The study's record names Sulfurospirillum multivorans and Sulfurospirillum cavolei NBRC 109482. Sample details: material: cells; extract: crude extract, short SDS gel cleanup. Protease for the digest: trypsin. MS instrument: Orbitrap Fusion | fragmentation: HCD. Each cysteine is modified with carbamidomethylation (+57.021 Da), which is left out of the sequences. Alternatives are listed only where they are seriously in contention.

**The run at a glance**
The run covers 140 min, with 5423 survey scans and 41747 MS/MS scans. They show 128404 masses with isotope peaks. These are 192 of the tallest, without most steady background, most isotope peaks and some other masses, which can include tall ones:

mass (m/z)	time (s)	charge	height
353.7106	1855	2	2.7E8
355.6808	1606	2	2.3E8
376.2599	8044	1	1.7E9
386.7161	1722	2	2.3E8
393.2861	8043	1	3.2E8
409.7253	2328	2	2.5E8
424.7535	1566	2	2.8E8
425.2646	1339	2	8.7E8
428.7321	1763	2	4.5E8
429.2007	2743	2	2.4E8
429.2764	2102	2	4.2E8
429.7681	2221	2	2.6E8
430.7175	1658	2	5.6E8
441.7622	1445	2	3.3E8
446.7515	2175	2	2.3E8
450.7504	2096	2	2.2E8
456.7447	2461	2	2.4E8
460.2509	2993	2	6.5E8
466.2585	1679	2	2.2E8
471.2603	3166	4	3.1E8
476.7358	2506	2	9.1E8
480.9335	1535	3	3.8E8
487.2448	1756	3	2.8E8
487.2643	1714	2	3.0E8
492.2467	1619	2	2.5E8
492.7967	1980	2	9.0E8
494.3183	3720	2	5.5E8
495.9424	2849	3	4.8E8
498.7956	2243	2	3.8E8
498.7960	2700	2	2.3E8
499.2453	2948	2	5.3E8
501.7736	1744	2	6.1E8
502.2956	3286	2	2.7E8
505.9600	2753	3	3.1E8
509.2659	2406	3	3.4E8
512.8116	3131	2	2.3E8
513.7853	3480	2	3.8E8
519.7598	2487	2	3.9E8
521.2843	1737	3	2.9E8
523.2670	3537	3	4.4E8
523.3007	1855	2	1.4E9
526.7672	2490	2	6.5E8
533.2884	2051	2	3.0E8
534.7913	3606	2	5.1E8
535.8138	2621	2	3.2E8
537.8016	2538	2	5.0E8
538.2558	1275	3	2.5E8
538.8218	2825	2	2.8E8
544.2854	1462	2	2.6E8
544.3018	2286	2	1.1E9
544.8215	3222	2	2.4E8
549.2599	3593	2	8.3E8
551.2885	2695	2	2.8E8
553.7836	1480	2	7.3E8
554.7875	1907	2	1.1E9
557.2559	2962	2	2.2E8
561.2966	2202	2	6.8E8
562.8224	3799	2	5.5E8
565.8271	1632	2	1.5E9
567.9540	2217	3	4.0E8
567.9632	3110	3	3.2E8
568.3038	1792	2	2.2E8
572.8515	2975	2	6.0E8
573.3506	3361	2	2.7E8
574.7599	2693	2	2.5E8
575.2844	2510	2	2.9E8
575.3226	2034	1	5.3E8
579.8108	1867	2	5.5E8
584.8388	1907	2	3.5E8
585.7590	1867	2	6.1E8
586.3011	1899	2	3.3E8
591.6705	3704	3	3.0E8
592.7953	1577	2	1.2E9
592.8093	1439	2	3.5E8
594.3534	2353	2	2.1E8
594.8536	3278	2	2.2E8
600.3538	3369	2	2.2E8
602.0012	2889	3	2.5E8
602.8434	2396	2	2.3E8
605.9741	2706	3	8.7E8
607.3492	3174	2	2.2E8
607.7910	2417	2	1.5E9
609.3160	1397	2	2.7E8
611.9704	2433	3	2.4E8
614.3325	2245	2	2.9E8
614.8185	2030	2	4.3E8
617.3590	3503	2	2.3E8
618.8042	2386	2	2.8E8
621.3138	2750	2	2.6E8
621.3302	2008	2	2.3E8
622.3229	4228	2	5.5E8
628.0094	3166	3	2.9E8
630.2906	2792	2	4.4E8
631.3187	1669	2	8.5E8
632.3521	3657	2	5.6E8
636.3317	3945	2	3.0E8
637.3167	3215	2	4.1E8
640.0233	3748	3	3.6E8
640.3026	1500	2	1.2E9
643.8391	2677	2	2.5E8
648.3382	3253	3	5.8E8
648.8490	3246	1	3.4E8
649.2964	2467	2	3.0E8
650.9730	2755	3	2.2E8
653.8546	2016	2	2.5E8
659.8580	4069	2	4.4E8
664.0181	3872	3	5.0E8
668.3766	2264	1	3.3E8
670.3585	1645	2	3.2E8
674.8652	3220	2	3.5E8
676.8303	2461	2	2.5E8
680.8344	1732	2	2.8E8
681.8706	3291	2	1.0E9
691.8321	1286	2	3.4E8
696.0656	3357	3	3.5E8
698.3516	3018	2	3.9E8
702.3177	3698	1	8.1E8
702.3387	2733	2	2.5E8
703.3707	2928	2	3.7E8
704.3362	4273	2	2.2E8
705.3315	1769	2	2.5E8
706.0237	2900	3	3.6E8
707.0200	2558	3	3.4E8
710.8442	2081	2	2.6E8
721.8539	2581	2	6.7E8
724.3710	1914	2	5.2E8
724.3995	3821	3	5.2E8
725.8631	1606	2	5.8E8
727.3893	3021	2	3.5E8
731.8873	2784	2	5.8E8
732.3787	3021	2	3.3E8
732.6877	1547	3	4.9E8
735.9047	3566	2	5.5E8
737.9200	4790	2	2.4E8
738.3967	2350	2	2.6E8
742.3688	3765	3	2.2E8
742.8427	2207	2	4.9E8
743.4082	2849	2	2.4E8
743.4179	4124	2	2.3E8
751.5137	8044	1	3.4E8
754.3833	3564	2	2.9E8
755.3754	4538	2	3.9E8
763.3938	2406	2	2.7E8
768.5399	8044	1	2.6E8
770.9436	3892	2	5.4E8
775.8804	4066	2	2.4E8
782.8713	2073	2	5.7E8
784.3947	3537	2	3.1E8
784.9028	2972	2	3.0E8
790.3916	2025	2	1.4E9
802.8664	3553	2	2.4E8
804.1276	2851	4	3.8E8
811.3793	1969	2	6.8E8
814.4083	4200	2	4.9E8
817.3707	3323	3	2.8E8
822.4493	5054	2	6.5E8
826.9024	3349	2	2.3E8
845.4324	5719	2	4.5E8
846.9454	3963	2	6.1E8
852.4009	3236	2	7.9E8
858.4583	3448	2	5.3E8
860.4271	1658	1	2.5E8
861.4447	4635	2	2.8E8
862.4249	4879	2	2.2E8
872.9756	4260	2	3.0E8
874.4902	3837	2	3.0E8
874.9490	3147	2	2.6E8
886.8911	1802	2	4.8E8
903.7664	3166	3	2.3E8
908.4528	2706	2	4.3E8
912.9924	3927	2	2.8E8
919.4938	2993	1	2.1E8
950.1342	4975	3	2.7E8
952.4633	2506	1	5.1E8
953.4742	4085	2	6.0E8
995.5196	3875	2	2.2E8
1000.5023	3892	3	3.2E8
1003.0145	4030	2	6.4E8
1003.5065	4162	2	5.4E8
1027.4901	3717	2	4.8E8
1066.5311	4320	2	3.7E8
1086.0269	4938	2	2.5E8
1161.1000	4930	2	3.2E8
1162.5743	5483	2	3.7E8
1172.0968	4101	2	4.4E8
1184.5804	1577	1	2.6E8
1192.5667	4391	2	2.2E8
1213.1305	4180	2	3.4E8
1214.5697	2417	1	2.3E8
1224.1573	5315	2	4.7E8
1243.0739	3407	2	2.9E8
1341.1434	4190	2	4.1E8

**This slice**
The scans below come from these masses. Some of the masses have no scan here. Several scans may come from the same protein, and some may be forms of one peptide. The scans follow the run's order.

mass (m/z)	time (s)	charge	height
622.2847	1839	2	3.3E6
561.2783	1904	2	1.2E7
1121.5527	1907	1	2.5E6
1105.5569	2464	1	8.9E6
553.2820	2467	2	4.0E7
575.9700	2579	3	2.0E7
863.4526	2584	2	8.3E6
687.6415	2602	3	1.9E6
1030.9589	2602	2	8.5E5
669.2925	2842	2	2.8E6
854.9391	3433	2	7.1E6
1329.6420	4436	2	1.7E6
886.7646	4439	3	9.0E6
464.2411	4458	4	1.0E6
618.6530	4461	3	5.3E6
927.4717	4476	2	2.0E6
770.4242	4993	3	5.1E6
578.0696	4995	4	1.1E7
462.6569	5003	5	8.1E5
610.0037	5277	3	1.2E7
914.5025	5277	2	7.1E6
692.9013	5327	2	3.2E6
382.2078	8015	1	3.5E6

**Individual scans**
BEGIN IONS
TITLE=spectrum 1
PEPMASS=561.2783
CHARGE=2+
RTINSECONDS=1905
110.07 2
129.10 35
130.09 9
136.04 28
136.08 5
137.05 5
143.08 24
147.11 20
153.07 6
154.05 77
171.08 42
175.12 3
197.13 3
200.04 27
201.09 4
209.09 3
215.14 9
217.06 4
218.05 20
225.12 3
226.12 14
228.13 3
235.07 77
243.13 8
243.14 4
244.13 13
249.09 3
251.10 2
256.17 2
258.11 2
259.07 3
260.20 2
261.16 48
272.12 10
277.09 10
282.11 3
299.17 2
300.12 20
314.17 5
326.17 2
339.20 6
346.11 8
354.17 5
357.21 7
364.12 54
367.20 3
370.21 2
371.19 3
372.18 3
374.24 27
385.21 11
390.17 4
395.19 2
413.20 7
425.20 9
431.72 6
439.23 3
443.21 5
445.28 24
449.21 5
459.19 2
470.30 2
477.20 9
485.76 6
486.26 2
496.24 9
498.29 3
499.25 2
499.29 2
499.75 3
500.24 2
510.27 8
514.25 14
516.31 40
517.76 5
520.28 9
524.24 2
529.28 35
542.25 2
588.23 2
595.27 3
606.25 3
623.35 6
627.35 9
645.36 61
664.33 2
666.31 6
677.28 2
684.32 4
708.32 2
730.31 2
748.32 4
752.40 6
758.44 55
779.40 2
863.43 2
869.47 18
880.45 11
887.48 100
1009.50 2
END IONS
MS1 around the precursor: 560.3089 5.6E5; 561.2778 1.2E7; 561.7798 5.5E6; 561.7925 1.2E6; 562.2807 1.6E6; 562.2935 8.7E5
Suggested sequence: SM(ox)ELEAALNK
How sure: 0.99
Annotated peaks:
147.11  y1
261.16  y2
374.24  y3
445.28  y4
516.31  y5
645.36  y6
758.44  y7
887.48  y8
517.76  y9++
235.07  b2
364.12  b3
477.20  b4
606.25  b5
677.28  b6
748.32  b7
129.10  y1-H2O
130.09  y1-NH3
243.14  y2-H2O
244.13  y2-NH3
357.21  y3-NH3
499.29  y5-NH3
627.35  y6-H2O
869.47  y8-H2O
485.76  y9-CH4SO++
171.08  b2-CH4SO
217.06  b2-H2O
300.12  b3-CH4SO
346.11  b3-H2O
413.20  b4-CH4SO
459.19  b4-H2O
542.25  b5-CH4SO
588.23  b5-H2O
684.32  b7-CH4SO
730.31  b7-H2O
449.21  a4
529.28  precursor-CH4SO++
143.08  AA internal
201.09  EA internal
215.14  EL-CO internal
225.12  EL-H2O internal
228.13  LN internal
243.13  EL internal
249.09  M(ox)E-CO internal
256.17  AAL internal
259.07  M(ox)E-H2O internal
272.12  EAA internal
277.09  M(ox)E internal
299.17  ALN internal
314.17  LEA internal
354.17  ELE-H2O internal
370.21  AALN internal
372.18  ELE internal
385.21  LEAA internal
390.17  M(ox)EL internal
443.21  ELEA internal

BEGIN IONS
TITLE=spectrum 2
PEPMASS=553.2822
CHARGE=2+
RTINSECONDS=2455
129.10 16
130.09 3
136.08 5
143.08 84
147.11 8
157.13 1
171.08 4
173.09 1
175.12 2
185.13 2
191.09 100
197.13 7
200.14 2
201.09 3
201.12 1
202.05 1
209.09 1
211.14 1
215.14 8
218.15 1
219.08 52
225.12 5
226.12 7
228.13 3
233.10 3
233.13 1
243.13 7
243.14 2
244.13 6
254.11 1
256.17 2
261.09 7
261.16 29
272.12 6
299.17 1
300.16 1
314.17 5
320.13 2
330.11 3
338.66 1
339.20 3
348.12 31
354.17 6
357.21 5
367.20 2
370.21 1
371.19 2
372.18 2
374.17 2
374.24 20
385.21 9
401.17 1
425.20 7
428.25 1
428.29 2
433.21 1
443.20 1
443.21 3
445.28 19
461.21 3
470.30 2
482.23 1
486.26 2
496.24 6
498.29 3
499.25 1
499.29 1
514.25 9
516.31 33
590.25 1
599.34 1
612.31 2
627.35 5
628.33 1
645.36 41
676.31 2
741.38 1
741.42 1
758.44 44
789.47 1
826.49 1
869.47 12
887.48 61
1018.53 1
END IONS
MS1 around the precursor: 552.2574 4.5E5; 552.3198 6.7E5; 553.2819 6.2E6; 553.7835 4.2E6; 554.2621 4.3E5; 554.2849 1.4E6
Compared with scan 1, this peptide measures about 15.99 Da lighter. Shared peaks include scan 1's y1, y2, y3, y4, y5, y6, y7 and y8. Moved by the same mass: that scan's b2 to 219.08, b3 to 348.12, b4 to 461.21, b5 to 590.25.
Suggested sequence: SMELEAALNK
How sure: 0.99
Annotated peaks:
147.11  y1
261.16  y2
374.24  y3
445.28  y4
516.31  y5
645.36  y6
758.44  y7
887.48  y8
1018.53  y9
219.08  b2
348.12  b3
461.21  b4
590.25  b5
129.10  y1-H2O
130.09  y1-NH3
243.14  y2-H2O
244.13  y2-NH3
357.21  y3-NH3
428.25  y4-NH3
499.29  y5-NH3
627.35  y6-H2O
628.33  y6-NH3
741.42  y7-NH3
869.47  y8-H2O
330.11  b3-H2O
443.20  b4-H2O
191.09  a2
320.13  a3
433.21  a4
143.08  AA internal
157.13  AL-CO internal
173.09  EA-CO internal
185.13  AL internal
200.14  LN-CO internal
201.09  EA internal
215.14  EL-CO internal
225.12  EL-H2O internal
228.13  LN internal
233.10  ME-CO internal
243.13  EL internal
254.11  EAA-H2O internal
256.17  AAL internal
261.09  ME internal
272.12  EAA internal
299.17  ALN internal
314.17  LEA internal
354.17  ELE-H2O internal
370.21  AALN internal
372.18  ELE internal
374.17  MEL internal
385.21  LEAA internal
443.21  ELEA internal

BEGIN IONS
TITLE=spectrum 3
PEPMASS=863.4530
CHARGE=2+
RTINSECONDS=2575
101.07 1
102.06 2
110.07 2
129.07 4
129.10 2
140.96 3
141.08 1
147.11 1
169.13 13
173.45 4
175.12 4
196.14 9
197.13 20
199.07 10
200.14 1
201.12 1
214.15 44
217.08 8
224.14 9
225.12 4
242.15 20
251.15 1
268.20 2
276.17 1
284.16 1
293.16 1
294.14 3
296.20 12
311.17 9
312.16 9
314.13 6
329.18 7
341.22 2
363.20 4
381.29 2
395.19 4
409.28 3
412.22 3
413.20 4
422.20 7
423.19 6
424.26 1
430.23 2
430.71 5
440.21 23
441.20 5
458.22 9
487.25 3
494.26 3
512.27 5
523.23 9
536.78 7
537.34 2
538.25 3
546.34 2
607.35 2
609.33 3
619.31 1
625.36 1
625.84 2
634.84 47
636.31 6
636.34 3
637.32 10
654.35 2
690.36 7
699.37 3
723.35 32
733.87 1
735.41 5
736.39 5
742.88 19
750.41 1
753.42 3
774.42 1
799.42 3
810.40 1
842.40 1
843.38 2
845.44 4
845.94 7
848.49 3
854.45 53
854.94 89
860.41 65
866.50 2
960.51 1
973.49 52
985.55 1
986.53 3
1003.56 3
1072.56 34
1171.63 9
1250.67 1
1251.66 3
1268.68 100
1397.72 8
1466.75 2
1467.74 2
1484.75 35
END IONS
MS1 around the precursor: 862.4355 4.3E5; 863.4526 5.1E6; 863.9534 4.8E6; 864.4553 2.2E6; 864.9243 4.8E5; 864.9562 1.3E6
Suggested sequence: QISEPVVIHSICSTR
How sure: 0.99
Annotated peaks:
175.12  y1
276.17  y2
363.20  y3
523.23  y4
636.31  y5
723.35  y6
860.41  y7
430.71  y7++
973.49  y8
487.25  y8++
1072.56  y9
536.78  y9++
1171.63  y10
1268.68  y11
634.84  y11++
1397.72  y12
699.37  y12++
1484.75  y13
742.88  y13++
799.42  y14++
242.15  b2
329.18  b3
458.22  b4
654.35  b6
753.42  b7
866.50  b8
1003.56  b9
842.40  y7-H2O
843.38  y7-NH3
1250.67  y11-H2O
1251.66  y11-NH3
625.84  y11-H2O++
690.36  y12-H2O++
1466.75  y13-H2O
1467.74  y13-NH3
733.87  y13-H2O++
224.14  b2-H2O
225.12  b2-NH3
311.17  b3-H2O
312.16  b3-NH3
440.21  b4-H2O
441.20  b4-NH3
538.25  b5-NH3
636.34  b6-H2O
637.32  b6-NH3
735.41  b7-H2O
736.39  b7-NH3
848.49  b8-H2O
985.55  b9-H2O
986.53  b9-NH3
101.07  a1
214.15  a2
430.23  a4
854.45  precursor-H2O++
854.94  precursor-NH3++
169.13  PV-CO internal
197.13  PV internal
199.07  SE-H2O internal
201.12  IS internal
217.08  SE internal
251.15  IH internal
296.20  PVV internal
314.13  SEP internal
409.28  PVVI internal
413.20  SEPV internal
546.34  PVVIH internal
102.06  Imm-E
110.07  Imm-H

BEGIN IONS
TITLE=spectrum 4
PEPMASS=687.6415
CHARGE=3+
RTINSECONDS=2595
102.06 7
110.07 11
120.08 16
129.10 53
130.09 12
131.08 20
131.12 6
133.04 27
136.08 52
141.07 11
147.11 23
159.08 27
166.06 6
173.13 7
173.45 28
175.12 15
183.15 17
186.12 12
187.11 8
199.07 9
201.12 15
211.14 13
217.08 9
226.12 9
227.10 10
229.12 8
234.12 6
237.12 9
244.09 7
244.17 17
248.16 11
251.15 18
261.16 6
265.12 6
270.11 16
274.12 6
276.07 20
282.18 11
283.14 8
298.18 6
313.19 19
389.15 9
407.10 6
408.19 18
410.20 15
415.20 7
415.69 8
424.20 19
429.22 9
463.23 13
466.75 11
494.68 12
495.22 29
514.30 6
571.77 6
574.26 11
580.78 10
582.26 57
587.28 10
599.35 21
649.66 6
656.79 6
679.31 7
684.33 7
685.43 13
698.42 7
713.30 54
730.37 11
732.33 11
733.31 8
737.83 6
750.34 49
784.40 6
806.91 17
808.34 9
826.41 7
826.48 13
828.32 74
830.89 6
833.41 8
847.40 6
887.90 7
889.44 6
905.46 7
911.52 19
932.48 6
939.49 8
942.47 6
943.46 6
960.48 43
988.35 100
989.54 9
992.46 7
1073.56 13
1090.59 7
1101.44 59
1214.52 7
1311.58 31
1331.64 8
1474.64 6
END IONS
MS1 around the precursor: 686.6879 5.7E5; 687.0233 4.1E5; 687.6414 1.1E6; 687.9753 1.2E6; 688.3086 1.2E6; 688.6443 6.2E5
Suggested sequence: ASENGKYPILCDMSSCTK
How sure: 0.99
Annotated peaks:
147.11  y1
248.16  y2
408.19  y3
495.22  y4
582.26  y5
713.30  y6
828.32  y7
988.35  y8
494.68  y8++
1101.44  y9
1214.52  y10
1311.58  y11
1474.64  y12
737.83  y12++
159.08  b2
587.28  b6
750.34  b7
847.40  b8
424.20  b8++
960.48  b9
1073.56  b10
129.10  y1-H2O
130.09  y1-NH3
141.07  b2-H2O
270.11  b3-H2O
732.33  b7-H2O
733.31  b7-NH3
415.20  b8-H2O++
415.69  b8-NH3++
942.47  b9-H2O
131.08  a2
932.48  a9
183.15  PI-CO internal
186.12  GK internal
199.07  SE-H2O internal
211.14  PI internal
217.08  SE internal
244.09  EN internal
274.12  LC internal
276.07  CD internal
389.15  LCD internal
407.10  CDM internal
463.23  NGKY internal
102.06  Imm-E
133.04  Imm-C(cam)
136.08  Imm-Y

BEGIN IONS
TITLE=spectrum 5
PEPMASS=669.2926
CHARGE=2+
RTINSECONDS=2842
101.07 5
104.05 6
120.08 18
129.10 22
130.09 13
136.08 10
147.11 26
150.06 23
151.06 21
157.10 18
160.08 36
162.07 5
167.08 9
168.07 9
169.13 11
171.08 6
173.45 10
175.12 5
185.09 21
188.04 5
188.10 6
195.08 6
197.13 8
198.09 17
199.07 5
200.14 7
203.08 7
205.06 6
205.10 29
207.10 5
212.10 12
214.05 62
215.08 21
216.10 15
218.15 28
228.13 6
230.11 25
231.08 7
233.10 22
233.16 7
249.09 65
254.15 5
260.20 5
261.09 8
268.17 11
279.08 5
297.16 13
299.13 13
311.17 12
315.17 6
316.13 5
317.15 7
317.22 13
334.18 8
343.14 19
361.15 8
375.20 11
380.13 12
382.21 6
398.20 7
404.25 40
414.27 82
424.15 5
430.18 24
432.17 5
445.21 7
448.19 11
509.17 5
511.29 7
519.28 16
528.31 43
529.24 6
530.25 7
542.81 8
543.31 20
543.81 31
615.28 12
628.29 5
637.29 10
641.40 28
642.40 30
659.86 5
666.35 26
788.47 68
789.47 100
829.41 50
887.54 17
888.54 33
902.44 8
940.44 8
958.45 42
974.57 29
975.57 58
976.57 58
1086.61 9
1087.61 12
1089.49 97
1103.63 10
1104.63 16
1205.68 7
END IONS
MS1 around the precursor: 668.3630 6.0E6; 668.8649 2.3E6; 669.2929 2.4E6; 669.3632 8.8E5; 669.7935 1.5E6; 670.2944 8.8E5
Suggested sequence: TM(ox)MEYFDSGLK
How sure: 0.98
Annotated peaks:
147.11  y1
260.20  y2
317.22  y3
404.25  y4
519.28  y5
666.35  y6
829.41  y7
958.45  y8
1089.49  y9
249.09  b2
380.13  b3
509.17  b4
129.10  y1-H2O
130.09  y1-NH3
940.44  y8-H2O
185.09  b2-CH4SO
231.08  b2-H2O
316.13  b3-CH4SO
637.29  precursor-CH4SO++
424.15  MEY internal
104.05  Imm-M
120.08  Imm-F
136.08  Imm-Y
Apparently also in the isolation window: MTQSVFINPVAK [z=2] - y2 218.15, b2 233.10, b3 361.15, y4 414.27, b4 448.19, y5 528.31, y6 641.40, y7 788.47, y8 887.54, y9 974.57

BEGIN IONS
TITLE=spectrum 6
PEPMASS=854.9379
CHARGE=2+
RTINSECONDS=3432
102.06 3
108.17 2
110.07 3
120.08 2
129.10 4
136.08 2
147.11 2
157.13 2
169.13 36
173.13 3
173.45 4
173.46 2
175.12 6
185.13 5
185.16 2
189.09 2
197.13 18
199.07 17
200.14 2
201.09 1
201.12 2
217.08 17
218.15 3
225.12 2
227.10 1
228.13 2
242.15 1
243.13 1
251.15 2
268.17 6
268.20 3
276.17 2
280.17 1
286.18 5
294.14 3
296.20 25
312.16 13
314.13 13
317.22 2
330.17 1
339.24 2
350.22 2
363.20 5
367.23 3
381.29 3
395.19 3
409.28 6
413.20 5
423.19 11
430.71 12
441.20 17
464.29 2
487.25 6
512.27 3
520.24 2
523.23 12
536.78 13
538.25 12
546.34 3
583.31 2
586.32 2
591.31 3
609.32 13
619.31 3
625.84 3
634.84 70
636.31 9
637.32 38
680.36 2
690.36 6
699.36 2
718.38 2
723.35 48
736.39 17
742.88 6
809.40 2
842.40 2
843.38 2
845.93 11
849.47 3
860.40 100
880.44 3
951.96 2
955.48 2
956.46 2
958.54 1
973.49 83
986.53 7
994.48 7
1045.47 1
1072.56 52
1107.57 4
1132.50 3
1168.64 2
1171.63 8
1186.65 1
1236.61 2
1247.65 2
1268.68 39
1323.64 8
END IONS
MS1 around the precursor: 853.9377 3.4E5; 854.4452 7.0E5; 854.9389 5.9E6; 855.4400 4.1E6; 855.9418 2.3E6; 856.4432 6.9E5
Compared with scan 3, the neutral mass is about 17.03 Da lighter. Shared peaks include scan 3's y8++, y9, y9++, y10, y11, y11++, y12++ and y13++. Moved by the same mass: that scan's b2 to 225.12, b3 to 312.16, b4 to 441.20, b6 to 637.32, b7 to 736.39.
Suggested sequence: (pyro)-QISEPVVIHSICSTR
How sure: 0.99
Annotated peaks:
175.12  y1
276.17  y2
363.20  y3
523.23  y4
636.31  y5
723.35  y6
860.40  y7
430.71  y7++
973.49  y8
487.25  y8++
1072.56  y9
536.78  y9++
1171.63  y10
586.32  y10++
1268.68  y11
634.84  y11++
699.36  y12++
742.88  y13++
225.12  b2
312.16  b3
441.20  b4
538.25  b5
637.32  b6
736.39  b7
849.47  b8
986.53  b9
1186.65  b11
842.40  y7-H2O
843.38  y7-NH3
955.48  y8-H2O
956.46  y8-NH3
625.84  y11-H2O++
690.36  y12-H2O++
294.14  b3-H2O
423.19  b4-H2O
520.24  b5-H2O
619.31  b6-H2O
718.38  b7-H2O
1168.64  b11-H2O
197.13  a2
413.20  a4
609.32  a6
958.54  a9
845.93  precursor-H2O++
173.13  IS-CO internal
189.09  ST internal
199.07  SE-H2O internal
201.12  IS internal
217.08  SE internal
227.10  EP internal
251.15  IH internal
296.20  PVV internal
314.13  SEP internal
330.17  ISE internal
350.22  VIH internal
409.28  PVVI internal
546.34  PVVIH internal
102.06  Imm-E
110.07  Imm-H
Apparently also in the isolation window: IATVSEINAETDFVAK [z=2] - y1 147.11, b2 185.13, y2 218.15, b3 286.18, y3 317.22, y4 464.29, y6 680.36, y7 809.40, y8 880.44, y9 994.48, y10 1107.57, y11 1236.61, y12 1323.64

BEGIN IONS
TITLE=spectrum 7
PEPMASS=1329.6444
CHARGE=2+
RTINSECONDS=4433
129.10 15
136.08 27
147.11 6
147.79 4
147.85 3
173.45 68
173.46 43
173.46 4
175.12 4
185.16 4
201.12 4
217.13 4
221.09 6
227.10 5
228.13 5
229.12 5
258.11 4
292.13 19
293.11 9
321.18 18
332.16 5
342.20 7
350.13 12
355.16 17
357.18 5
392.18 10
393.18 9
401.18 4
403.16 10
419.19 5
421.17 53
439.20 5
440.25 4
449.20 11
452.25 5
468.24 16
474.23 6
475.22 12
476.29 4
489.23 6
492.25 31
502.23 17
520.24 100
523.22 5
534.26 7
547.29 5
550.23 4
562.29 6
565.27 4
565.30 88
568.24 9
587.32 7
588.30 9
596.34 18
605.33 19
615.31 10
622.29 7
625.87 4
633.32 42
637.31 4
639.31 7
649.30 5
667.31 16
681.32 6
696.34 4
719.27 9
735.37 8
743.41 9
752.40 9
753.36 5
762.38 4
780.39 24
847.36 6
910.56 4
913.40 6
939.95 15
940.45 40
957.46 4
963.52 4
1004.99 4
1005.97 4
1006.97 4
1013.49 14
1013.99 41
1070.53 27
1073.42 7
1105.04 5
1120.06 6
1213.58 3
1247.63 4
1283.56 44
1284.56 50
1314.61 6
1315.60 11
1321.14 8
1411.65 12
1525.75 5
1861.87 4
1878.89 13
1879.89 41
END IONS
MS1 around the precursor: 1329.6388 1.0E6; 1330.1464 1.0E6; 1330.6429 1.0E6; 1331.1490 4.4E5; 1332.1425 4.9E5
Suggested sequence: AGYEVIFPEQLKPLCCGMPFSSK
How sure: 0.99
Annotated peaks:
147.11  y1
321.18  y3
468.24  y4
565.30  y5
696.34  y6
753.36  y7
913.40  y8
1073.42  y9
1283.56  y11
1411.65  y12
1878.89  y16
939.95  y16++
1013.49  y17++
292.13  b3
421.17  b4
520.24  b5
633.32  b6
780.39  b7
1247.63  b11
129.10  y1-H2O
547.29  y5-H2O
1861.87  y16-NH3
403.16  b4-H2O
502.23  b5-H2O
615.31  b6-H2O
762.38  b7-H2O
393.18  a4
492.25  a5
605.33  a6
752.40  a7
1321.14  precursor-NH3++
201.12  EV-CO internal
221.09  GY internal
227.10  PE internal
229.12  EV internal
258.11  EQ internal
293.11  YE internal
332.16  PFS internal
342.20  EVI internal
350.13  GYE internal
355.16  PEQ internal
392.18  YEV internal
419.19  PFSS internal
449.20  GYEV internal
596.34  PEQLK internal
719.27  PLCCGM internal
136.08  Imm-Y
1284.56  y11 13C

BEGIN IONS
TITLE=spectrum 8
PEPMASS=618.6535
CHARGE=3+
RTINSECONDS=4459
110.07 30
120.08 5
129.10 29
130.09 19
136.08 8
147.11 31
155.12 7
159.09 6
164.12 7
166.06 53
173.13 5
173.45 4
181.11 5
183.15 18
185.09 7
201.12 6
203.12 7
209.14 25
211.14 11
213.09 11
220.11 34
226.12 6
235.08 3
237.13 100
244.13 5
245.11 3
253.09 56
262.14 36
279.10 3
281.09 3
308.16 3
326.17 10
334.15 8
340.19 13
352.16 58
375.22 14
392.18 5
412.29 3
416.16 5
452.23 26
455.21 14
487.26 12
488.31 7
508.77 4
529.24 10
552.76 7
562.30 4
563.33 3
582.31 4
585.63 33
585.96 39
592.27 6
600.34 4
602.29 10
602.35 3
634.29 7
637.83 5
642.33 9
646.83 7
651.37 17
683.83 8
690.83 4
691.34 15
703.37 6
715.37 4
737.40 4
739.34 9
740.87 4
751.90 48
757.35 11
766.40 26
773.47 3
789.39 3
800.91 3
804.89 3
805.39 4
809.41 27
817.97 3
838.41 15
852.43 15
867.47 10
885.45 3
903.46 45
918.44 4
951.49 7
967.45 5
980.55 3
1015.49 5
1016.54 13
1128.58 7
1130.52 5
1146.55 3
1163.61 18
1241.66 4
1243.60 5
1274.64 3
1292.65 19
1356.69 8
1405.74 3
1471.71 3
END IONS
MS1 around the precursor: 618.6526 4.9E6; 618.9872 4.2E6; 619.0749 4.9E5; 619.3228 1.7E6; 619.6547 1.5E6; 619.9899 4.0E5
Suggested sequence: VHDPIEFIHDYLLDK
How sure: 0.99
Annotated peaks:
147.11  y1
262.14  y2
375.22  y3
488.31  y4
651.37  y5
766.40  y6
903.46  y7
452.23  y7++
1016.54  y8
508.77  y8++
1163.61  y9
582.31  y9++
1292.65  y10
646.83  y10++
1405.74  y11
703.37  y11++
751.90  y12++
809.41  y13++
585.63  y14+++
237.13  b2
352.16  b3
562.30  b5
691.34  b6
838.41  b7
951.49  b8
602.29  b10++
683.83  b11++
129.10  y1-H2O
130.09  y1-NH3
244.13  y2-H2O
245.11  y2-NH3
885.45  y7-H2O
1274.64  y10-H2O
637.83  y10-H2O++
334.15  b3-H2O
209.14  a2
183.15  PI-CO internal
185.09  DP-CO internal
211.14  PI internal
213.09  DP internal
253.09  HD internal
279.10  DY internal
326.17  DPI internal
340.19  PIE internal
392.18  DYL internal
416.16  HDY internal
455.21  DPIE internal
487.26  PIEF internal
529.24  IHDY internal
600.34  PIEFI internal
737.40  PIEFIH internal
110.07  Imm-H
120.08  Imm-F
136.08  Imm-Y
585.96  y14+++ 13C

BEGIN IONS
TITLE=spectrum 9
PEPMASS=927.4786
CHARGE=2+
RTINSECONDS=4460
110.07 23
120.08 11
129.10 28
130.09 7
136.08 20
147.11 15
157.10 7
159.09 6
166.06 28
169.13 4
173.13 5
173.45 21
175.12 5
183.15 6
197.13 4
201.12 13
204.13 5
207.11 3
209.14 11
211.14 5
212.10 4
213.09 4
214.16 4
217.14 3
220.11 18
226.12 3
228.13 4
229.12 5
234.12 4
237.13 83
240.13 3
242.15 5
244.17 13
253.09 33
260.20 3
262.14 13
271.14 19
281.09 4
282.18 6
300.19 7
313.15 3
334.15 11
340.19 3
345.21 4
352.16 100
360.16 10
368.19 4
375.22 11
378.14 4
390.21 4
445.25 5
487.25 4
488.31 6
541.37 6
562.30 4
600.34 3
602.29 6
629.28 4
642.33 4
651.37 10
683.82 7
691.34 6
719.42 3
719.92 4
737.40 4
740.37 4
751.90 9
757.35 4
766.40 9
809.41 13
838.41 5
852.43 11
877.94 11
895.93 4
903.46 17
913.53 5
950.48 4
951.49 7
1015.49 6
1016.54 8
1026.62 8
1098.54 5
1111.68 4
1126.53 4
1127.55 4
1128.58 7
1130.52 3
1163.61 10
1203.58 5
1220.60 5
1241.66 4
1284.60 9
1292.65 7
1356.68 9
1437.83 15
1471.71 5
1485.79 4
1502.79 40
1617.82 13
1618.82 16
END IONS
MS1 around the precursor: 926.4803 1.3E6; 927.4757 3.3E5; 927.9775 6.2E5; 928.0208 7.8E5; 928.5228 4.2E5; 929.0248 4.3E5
Same neutral mass as scan 8, at another charge and at about the same time. Shared peaks include scan 8's y5, y6, y7, y8, y9, y10, y12++ and y13++.
Suggested sequence: VHDPIEFIHDYLLDK
How sure: 0.99
Annotated peaks:
147.11  y1
262.14  y2
375.22  y3
488.31  y4
651.37  y5
766.40  y6
903.46  y7
1016.54  y8
1163.61  y9
1292.65  y10
1502.79  y12
751.90  y12++
1617.82  y13
809.41  y13++
877.94  y14++
237.13  b2
352.16  b3
562.30  b5
691.34  b6
838.41  b7
951.49  b8
1203.58  b10
602.29  b10++
683.82  b11++
740.37  b12++
129.10  y1-H2O
130.09  y1-NH3
334.15  b3-H2O
209.14  a2
183.15  PI-CO internal
201.12  LD-CO internal
211.14  PI internal
213.09  DP internal
229.12  LD internal
253.09  HD internal
340.19  PIE internal
487.25  PIEF internal
600.34  PIEFI internal
737.40  PIEFIH internal
110.07  Imm-H
120.08  Imm-F
136.08  Imm-Y
1618.82  y13 13C
Apparently also in the isolation window: GVNFPNTVINIEVITPK [z=2] - b2 157.10, y2 244.17, b3 271.14, y3 345.21, y8 913.53, y9 1026.62, y13 1437.83

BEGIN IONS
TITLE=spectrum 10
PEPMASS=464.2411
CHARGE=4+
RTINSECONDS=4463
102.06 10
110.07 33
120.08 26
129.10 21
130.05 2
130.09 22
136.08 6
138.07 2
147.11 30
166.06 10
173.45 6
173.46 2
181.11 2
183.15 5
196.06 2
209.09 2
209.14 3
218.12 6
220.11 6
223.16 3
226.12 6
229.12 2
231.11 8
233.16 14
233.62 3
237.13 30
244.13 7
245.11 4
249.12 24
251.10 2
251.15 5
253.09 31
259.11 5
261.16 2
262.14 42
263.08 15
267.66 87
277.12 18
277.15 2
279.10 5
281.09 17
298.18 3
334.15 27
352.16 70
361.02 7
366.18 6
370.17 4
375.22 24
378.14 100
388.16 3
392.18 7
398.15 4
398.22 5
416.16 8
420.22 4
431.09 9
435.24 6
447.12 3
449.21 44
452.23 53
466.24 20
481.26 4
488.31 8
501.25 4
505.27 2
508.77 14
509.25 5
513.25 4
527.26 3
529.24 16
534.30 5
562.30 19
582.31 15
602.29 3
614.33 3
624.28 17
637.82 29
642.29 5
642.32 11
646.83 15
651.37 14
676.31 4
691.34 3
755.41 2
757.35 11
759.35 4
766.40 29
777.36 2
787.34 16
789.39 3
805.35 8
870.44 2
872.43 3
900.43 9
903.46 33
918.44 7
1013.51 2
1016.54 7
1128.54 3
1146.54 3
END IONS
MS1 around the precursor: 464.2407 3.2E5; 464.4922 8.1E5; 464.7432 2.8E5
The same neutral mass as scan 8, in a different charge state and at about the same time. Shared peaks include that scan's y5, y6, y7, y7++, y8, y8++, y9++ and y10++.
Suggested sequence: VHDPIEFIHDYLLDK
How sure: 0.99
Annotated peaks:
147.11  y1
262.14  y2
375.22  y3
488.31  y4
651.37  y5
766.40  y6
903.46  y7
452.23  y7++
1016.54  y8
508.77  y8++
582.31  y9++
646.83  y10++
237.13  b2
352.16  b3
449.21  b4
562.30  b5
691.34  b6
602.29  b10++
129.10  y1-H2O
130.09  y1-NH3
244.13  y2-H2O
245.11  y2-NH3
637.82  y10-H2O++
334.15  b3-H2O
209.14  a2
534.30  a5
223.16  IH-CO internal
229.12  LD internal
233.16  FI-CO internal
249.12  EF-CO internal
251.10  DY-CO internal
251.15  IH internal
253.09  HD internal
259.11  EF-H2O internal
261.16  FI internal
277.12  EF internal
277.15  YL internal
279.10  DY internal
366.18  IHD internal
392.18  DYL internal
398.22  FIH internal
416.16  HDY internal
505.27  DYLL internal
513.25  FIHD internal
527.26  EFIH internal
529.24  IHDY internal
102.06  Imm-E
110.07  Imm-H
120.08  Imm-F
136.08  Imm-Y

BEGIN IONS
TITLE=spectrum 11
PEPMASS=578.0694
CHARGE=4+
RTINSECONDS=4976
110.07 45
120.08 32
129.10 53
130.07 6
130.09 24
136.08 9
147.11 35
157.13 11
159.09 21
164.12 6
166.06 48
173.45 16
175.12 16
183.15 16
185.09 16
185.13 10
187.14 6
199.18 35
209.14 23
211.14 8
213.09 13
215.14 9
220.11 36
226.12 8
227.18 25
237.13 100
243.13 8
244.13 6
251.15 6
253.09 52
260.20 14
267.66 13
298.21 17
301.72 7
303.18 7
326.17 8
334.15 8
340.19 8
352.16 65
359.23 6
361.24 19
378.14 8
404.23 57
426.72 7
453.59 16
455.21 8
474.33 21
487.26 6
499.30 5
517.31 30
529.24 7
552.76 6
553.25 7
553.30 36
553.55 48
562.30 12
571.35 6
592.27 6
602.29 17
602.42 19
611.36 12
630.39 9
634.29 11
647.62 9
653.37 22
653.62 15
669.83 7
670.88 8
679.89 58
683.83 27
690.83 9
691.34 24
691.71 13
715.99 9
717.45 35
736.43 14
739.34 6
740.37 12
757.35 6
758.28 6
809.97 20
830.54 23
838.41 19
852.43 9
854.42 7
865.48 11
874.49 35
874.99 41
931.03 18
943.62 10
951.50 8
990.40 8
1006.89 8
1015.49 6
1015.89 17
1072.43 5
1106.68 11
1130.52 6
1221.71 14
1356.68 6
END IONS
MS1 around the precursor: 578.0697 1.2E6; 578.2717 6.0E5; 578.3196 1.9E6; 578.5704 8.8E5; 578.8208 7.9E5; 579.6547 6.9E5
Compared with scan 9, the neutral mass is about 455.31 Da heavier. Recurring here: that scan's b5, b6, b7, b8, b10++, b11++, b12++ and y1. Moved by the same mass: scan 9's y2 to 717.45 (y6 here), y3 to 830.54 (y7 here), y4 to 943.62 (y8 here), y5 to 1106.68 (y9 here), y6 to 1221.71 (y10 here).
Suggested sequence: VHDPIEFIHDYLLDKLTIK
How sure: 0.99
Annotated peaks:
147.11  y1
260.20  y2
361.24  y3
474.33  y4
602.42  y5
301.72  y5++
717.45  y6
359.23  y6++
830.54  y7
943.62  y8
1106.68  y9
1221.71  y10
611.36  y10++
679.89  y11++
453.59  y11+++
736.43  y12++
809.97  y13++
874.49  y14++
931.03  y15++
653.37  y16+++
691.71  y17+++
553.30  y18++++
237.13  b2
352.16  b3
562.30  b5
691.34  b6
838.41  b7
951.50  b8
602.29  b10++
683.83  b11++
740.37  b12++
854.42  b14++
129.10  y1-H2O
130.09  y1-NH3
670.88  y11-H2O++
865.48  y14-H2O++
334.15  b3-H2O
209.14  a2
183.15  PI-CO internal
185.09  DP-CO internal
187.14  LT-CO internal
199.18  LL-CO internal
211.14  PI internal
213.09  DP internal
215.14  LT internal
227.18  LL internal
243.13  IE internal
244.13  DK internal
251.15  IH internal
253.09  HD internal
326.17  DPI internal
340.19  PIE internal
455.21  DPIE internal
487.26  PIEF internal
529.24  IHDY internal
110.07  Imm-H
120.08  Imm-F
136.08  Imm-Y
553.55  y18++++ 13C
874.99  y14++ 13C

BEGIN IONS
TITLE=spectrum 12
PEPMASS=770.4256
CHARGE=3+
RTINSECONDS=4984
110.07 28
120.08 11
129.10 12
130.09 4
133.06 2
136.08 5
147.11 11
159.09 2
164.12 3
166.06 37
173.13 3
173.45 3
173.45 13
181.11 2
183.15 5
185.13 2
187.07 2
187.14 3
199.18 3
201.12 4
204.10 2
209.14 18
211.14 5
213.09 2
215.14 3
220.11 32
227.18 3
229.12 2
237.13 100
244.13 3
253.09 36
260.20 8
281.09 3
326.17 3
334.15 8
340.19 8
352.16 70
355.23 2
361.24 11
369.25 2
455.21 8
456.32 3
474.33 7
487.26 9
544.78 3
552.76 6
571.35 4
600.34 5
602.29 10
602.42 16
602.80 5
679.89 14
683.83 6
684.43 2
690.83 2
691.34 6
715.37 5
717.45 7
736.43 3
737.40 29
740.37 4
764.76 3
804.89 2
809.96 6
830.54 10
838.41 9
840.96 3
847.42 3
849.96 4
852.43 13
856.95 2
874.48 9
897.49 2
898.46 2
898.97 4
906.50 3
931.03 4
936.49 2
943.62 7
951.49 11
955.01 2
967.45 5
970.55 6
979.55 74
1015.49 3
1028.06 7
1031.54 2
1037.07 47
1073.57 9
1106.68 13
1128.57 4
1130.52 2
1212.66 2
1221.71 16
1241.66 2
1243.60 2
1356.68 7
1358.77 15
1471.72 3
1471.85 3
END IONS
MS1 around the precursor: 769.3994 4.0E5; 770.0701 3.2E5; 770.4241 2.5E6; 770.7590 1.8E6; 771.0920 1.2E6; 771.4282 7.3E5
Same neutral mass as scan 11, at another charge and at about the same time. Recurring here: that scan's y8, y9, y10, y11++, y12++, y13++, y14++ and y15++.
Suggested sequence: VHDPIEFIHDYLLDKLTIK
How sure: 0.99
Annotated peaks:
147.11  y1
260.20  y2
361.24  y3
474.33  y4
602.42  y5
717.45  y6
830.54  y7
943.62  y8
1106.68  y9
1221.71  y10
1358.77  y11
679.89  y11++
1471.85  y12
736.43  y12++
809.96  y13++
874.48  y14++
931.03  y15++
979.55  y16++
1037.07  y17++
737.40  y18+++
237.13  b2
352.16  b3
691.34  b6
838.41  b7
951.49  b8
544.78  b9++
683.83  b11++
740.37  b12++
129.10  y1-H2O
130.09  y1-NH3
456.32  y4-H2O
970.55  y16-H2O++
1028.06  y17-H2O++
334.15  b3-H2O
1073.57  b18-NH3++
209.14  a2
183.15  PI-CO internal
187.14  LT-CO internal
199.18  LL-CO internal
201.12  LD-CO internal
211.14  PI internal
213.09  DP internal
215.14  LT internal
227.18  LL internal
229.12  LD internal
244.13  DK internal
253.09  HD internal
326.17  DPI internal
340.19  PIE internal
455.21  DPIE internal
487.26  PIEF internal
600.34  PIEFI internal
110.07  Imm-H
120.08  Imm-F
136.08  Imm-Y

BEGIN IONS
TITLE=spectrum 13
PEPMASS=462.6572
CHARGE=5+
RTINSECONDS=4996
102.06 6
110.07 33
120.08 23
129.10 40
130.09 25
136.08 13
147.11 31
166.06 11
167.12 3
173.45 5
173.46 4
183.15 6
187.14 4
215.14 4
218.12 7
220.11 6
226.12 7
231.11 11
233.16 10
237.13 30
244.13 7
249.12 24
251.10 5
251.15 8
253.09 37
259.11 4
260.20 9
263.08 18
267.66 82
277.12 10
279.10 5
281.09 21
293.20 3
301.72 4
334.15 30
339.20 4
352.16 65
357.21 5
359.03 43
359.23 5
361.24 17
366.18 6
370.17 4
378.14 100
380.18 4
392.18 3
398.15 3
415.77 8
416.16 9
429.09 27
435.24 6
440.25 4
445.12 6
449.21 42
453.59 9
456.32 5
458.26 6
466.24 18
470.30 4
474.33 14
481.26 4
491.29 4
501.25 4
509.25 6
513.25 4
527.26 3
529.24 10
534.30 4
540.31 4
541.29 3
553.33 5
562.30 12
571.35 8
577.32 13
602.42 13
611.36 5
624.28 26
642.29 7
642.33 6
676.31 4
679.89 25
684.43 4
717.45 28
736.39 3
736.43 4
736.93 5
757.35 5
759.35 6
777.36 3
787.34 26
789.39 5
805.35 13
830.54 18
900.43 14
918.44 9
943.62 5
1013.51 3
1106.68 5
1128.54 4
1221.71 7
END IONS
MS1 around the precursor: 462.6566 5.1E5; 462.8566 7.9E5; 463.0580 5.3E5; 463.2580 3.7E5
Same neutral mass as scan 11, in a different charge state and at about the same time. Shared peaks include scan 11's y7, y8, y9, y10, y10++, y11++, y11+++ and y12++.
Suggested sequence: VHDPIEFIHDYLLDKLTIK
How sure: 0.99
Annotated peaks:
147.11  y1
260.20  y2
361.24  y3
474.33  y4
602.42  y5
301.72  y5++
717.45  y6
359.23  y6++
830.54  y7
415.77  y7++
943.62  y8
1106.68  y9
1221.71  y10
611.36  y10++
679.89  y11++
453.59  y11+++
736.43  y12++
491.29  y12+++
540.31  y13+++
237.13  b2
352.16  b3
449.21  b4
562.30  b5
129.10  y1-H2O
130.09  y1-NH3
456.32  y4-H2O
293.20  y5-NH3++
334.15  b3-H2O
534.30  a5
357.21  LDK internal
366.18  IHD internal
392.18  DYL internal
416.16  HDY internal
458.26  DKLT internal
470.30  LLDK internal
513.25  FIHD internal
527.26  EFIH internal
529.24  IHDY internal
102.06  Imm-E
110.07  Imm-H
120.08  Imm-F
136.08  Imm-Y
736.93  y12++ 13C

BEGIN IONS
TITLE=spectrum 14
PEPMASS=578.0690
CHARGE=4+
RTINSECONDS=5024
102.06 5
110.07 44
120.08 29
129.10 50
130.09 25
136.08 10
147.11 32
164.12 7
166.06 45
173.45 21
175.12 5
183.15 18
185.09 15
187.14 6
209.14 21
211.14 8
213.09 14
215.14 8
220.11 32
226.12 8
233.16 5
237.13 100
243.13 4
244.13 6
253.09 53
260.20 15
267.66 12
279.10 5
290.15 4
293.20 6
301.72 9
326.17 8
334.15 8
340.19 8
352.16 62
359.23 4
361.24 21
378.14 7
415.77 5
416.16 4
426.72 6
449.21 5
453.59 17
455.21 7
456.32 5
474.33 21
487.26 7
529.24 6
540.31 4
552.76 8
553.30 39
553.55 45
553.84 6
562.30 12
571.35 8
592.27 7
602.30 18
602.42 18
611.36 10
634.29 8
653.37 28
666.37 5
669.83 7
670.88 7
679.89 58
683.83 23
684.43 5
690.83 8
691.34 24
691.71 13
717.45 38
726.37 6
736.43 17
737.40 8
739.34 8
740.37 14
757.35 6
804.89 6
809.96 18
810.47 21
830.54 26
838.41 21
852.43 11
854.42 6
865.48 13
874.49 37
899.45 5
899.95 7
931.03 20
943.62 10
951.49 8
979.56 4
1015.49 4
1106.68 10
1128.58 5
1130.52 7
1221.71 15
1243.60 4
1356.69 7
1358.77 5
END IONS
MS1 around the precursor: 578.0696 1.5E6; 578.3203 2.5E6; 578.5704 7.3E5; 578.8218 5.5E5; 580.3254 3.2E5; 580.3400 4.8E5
Same precursor as scan 11. Recurring here: that scan's y11+++, y12++, y13++, y14++, y15++, y16+++, y17+++ and y18++++.
Suggested sequence: VHDPIEFIHDYLLDKLTIK
How sure: 0.99
Annotated peaks:
147.11  y1
260.20  y2
361.24  y3
474.33  y4
602.42  y5
301.72  y5++
717.45  y6
359.23  y6++
830.54  y7
415.77  y7++
943.62  y8
1106.68  y9
553.84  y9++
1221.71  y10
611.36  y10++
1358.77  y11
679.89  y11++
453.59  y11+++
736.43  y12++
809.96  y13++
540.31  y13+++
874.49  y14++
931.03  y15++
979.56  y16++
653.37  y16+++
691.71  y17+++
737.40  y18+++
553.30  y18++++
237.13  b2
352.16  b3
449.21  b4
562.30  b5
691.34  b6
838.41  b7
951.49  b8
602.30  b10++
683.83  b11++
740.37  b12++
854.42  b14++
129.10  y1-H2O
130.09  y1-NH3
456.32  y4-H2O
293.20  y5-NH3++
670.88  y11-H2O++
865.48  y14-H2O++
334.15  b3-H2O
209.14  a2
183.15  PI-CO internal
185.09  DP-CO internal
187.14  LT-CO internal
211.14  PI internal
213.09  DP internal
215.14  LT internal
243.13  IE internal
244.13  DK internal
253.09  HD internal
279.10  DY internal
326.17  DPI internal
340.19  PIE internal
416.16  HDY internal
455.21  DPIE internal
487.26  PIEF internal
529.24  IHDY internal
102.06  Imm-E
110.07  Imm-H
120.08  Imm-F
136.08  Imm-Y
553.55  y18++++ 13C
810.47  y13++ 13C

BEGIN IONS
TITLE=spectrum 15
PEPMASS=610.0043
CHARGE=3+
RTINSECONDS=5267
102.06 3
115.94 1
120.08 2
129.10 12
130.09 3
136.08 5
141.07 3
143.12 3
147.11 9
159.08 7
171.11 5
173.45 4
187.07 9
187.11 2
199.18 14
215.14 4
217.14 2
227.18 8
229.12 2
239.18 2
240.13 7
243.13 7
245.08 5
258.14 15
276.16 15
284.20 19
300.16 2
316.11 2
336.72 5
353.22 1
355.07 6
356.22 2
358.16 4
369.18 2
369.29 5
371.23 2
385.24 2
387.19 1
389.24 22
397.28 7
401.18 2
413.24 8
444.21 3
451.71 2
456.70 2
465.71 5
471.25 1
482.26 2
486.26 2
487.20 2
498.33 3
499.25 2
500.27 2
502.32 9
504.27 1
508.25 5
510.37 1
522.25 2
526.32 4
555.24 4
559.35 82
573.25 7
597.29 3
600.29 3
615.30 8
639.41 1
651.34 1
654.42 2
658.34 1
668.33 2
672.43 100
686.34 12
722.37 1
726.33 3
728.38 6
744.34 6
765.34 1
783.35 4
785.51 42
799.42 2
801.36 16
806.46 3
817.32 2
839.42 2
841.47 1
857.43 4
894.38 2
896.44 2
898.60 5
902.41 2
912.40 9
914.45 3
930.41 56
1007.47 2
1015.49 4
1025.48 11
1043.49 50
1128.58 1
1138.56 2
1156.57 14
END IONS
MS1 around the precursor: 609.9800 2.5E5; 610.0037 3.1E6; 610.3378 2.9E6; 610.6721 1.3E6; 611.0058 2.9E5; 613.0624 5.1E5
Suggested sequence: GEEKELDELIIGILEK
How sure: 0.99
Annotated peaks:
147.11  y1
276.16  y2
389.24  y3
502.32  y4
559.35  y5
672.43  y6
336.72  y6++
785.51  y7
898.60  y8
187.07  b2
316.11  b3
444.21  b4
573.25  b5
686.34  b6
801.36  b7
401.18  b7++
930.41  b8
465.71  b8++
1043.49  b9
522.25  b9++
1156.57  b10
129.10  y1-H2O
130.09  y1-NH3
258.14  y2-H2O
371.23  y3-H2O
654.42  y6-H2O
555.24  b5-H2O
668.33  b6-H2O
783.35  b7-H2O
912.40  b8-H2O
456.70  b8-H2O++
1025.48  b9-H2O
1138.56  b10-H2O
159.08  a2
658.34  a6
902.41  a8
1015.49  a9
1128.58  a10
143.12  IG-CO internal
171.11  IG internal
199.18  LI-CO internal
215.14  EL-CO internal
227.18  LI internal
229.12  LD internal
243.13  EL internal
245.08  DE internal
284.20  IIG internal
356.22  ELI internal
358.16  ELD internal
369.18  EEK-H2O internal
387.19  EEK internal
397.28  LIIG internal
413.24  GILE internal
471.25  LDEL internal
486.26  KELD internal
487.20  ELDE internal
500.27  EKEL internal
102.06  Imm-E

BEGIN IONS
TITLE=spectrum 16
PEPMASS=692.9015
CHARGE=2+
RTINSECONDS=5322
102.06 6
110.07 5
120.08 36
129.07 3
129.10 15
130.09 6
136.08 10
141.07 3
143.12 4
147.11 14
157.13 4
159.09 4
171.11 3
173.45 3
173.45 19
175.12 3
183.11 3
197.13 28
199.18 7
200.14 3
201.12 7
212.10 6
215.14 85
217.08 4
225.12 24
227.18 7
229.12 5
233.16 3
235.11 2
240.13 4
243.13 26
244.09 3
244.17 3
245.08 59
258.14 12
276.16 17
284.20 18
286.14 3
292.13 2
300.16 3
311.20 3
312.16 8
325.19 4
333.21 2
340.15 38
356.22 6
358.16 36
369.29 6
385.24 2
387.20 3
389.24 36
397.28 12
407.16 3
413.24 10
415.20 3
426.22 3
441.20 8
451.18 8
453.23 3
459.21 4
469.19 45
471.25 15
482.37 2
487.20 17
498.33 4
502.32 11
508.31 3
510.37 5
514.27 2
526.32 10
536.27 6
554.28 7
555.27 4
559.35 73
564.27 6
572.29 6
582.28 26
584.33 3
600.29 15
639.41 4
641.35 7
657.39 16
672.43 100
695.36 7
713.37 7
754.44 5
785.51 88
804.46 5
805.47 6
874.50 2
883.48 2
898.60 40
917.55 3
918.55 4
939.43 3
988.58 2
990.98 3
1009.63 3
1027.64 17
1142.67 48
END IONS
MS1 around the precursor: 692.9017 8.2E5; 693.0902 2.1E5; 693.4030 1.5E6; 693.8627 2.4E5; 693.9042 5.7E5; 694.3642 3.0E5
Compared with scan 15, the neutral mass is about 443.20 Da lighter. Recurring here: scan 15's y1, y2, y3, y4, y5, y6, y7 and y8. Shifted by that mass: scan 15's b6 to 243.13 (b2 here), b7 to 358.16 (b3 here), b8 to 487.20 (b4 here), b9 to 600.29 (b5 here), b10 to 713.37 (b6 here).
Suggested sequence: ELDELIIGILEK
How sure: 0.99
Annotated peaks:
147.11  y1
276.16  y2
389.24  y3
502.32  y4
559.35  y5
672.43  y6
785.51  y7
898.60  y8
1027.64  y9
1142.67  y10
243.13  b2
358.16  b3
487.20  b4
600.29  b5
713.37  b6
883.48  b8
129.10  y1-H2O
130.09  y1-NH3
258.14  y2-H2O
1009.63  y9-H2O
225.12  b2-H2O
340.15  b3-H2O
469.19  b4-H2O
582.28  b5-H2O
695.36  b6-H2O
102.06  a1
215.14  a2
459.21  a4
572.29  a5
143.12  IG-CO internal
171.11  IG internal
199.18  LI-CO internal
201.12  LD-CO internal
217.08  DE-CO internal
227.18  LI internal
229.12  LD internal
245.08  DE internal
284.20  IIG internal
356.22  ELI internal
397.28  LIIG internal
413.24  GILE internal
471.25  LDEL internal

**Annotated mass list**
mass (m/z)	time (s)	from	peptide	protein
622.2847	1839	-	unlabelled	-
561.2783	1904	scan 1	SM(ox)ELEAALNK	D-lactate dehydrogenase (cytochrome) (A0AA86DYV9)
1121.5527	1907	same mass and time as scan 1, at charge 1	SM(ox)ELEAALNK	D-lactate dehydrogenase (cytochrome) (A0AA86DYV9)
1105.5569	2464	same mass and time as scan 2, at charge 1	SMELEAALNK	D-lactate dehydrogenase (cytochrome) (A0AA86DYV9)
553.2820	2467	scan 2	SMELEAALNK	D-lactate dehydrogenase (cytochrome) (A0AA86DYV9)
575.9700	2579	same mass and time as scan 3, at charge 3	QISEPVVIHSICSTR	D-lactate dehydrogenase (cytochrome) (A0AA86DYV9)
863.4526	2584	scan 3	QISEPVVIHSICSTR	D-lactate dehydrogenase (cytochrome) (A0AA86DYV9)
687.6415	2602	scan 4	ASENGKYPILCDMSSCTK	D-lactate dehydrogenase (cytochrome) (A0AA86DYV9)
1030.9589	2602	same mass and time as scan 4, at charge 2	ASENGKYPILCDMSSCTK	D-lactate dehydrogenase (cytochrome) (A0AA86DYV9)
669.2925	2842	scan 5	TM(ox)MEYFDSGLK	D-lactate dehydrogenase (cytochrome) (A0AA86DYV9)
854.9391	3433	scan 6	(pyro)-QISEPVVIHSICSTR	D-lactate dehydrogenase (cytochrome) (A0AA86DYV9)
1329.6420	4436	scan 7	AGYEVIFPEQLKPLCCGMPFSSK	D-lactate dehydrogenase (cytochrome) (A0AA86DYV9)
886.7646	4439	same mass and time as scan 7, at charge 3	AGYEVIFPEQLKPLCCGMPFSSK	D-lactate dehydrogenase (cytochrome) (A0AA86DYV9)
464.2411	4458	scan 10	VHDPIEFIHDYLLDK	D-lactate dehydrogenase (cytochrome) (A0AA86DYV9)
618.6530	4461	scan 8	VHDPIEFIHDYLLDK	D-lactate dehydrogenase (cytochrome) (A0AA86DYV9)
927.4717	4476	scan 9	VHDPIEFIHDYLLDK	D-lactate dehydrogenase (cytochrome) (A0AA86DYV9)
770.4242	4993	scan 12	VHDPIEFIHDYLLDKLTIK	D-lactate dehydrogenase (cytochrome) (A0AA86DYV9)
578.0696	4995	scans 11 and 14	VHDPIEFIHDYLLDKLTIK	D-lactate dehydrogenase (cytochrome) (A0AA86DYV9)
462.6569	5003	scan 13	VHDPIEFIHDYLLDKLTIK	D-lactate dehydrogenase (cytochrome) (A0AA86DYV9)
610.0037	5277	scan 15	GEEKELDELIIGILEK	D-lactate dehydrogenase (cytochrome) (A0AA86DYV9)
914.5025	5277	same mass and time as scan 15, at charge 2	GEEKELDELIIGILEK	D-lactate dehydrogenase (cytochrome) (A0AA86DYV9)
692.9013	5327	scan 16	ELDELIIGILEK	D-lactate dehydrogenase (cytochrome) (A0AA86DYV9)
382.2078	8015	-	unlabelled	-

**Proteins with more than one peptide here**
- Scans 1, 2, 3, 4, 5, 6, 7, 8, 9, 10, 11, 12, 13, 14, 15 and 16: 9 peptides of D-lactate dehydrogenase (cytochrome) (SMUL_0787, A0AA86DYV9). These scans cover residues 730-768 and 778-850 of its 941 residues.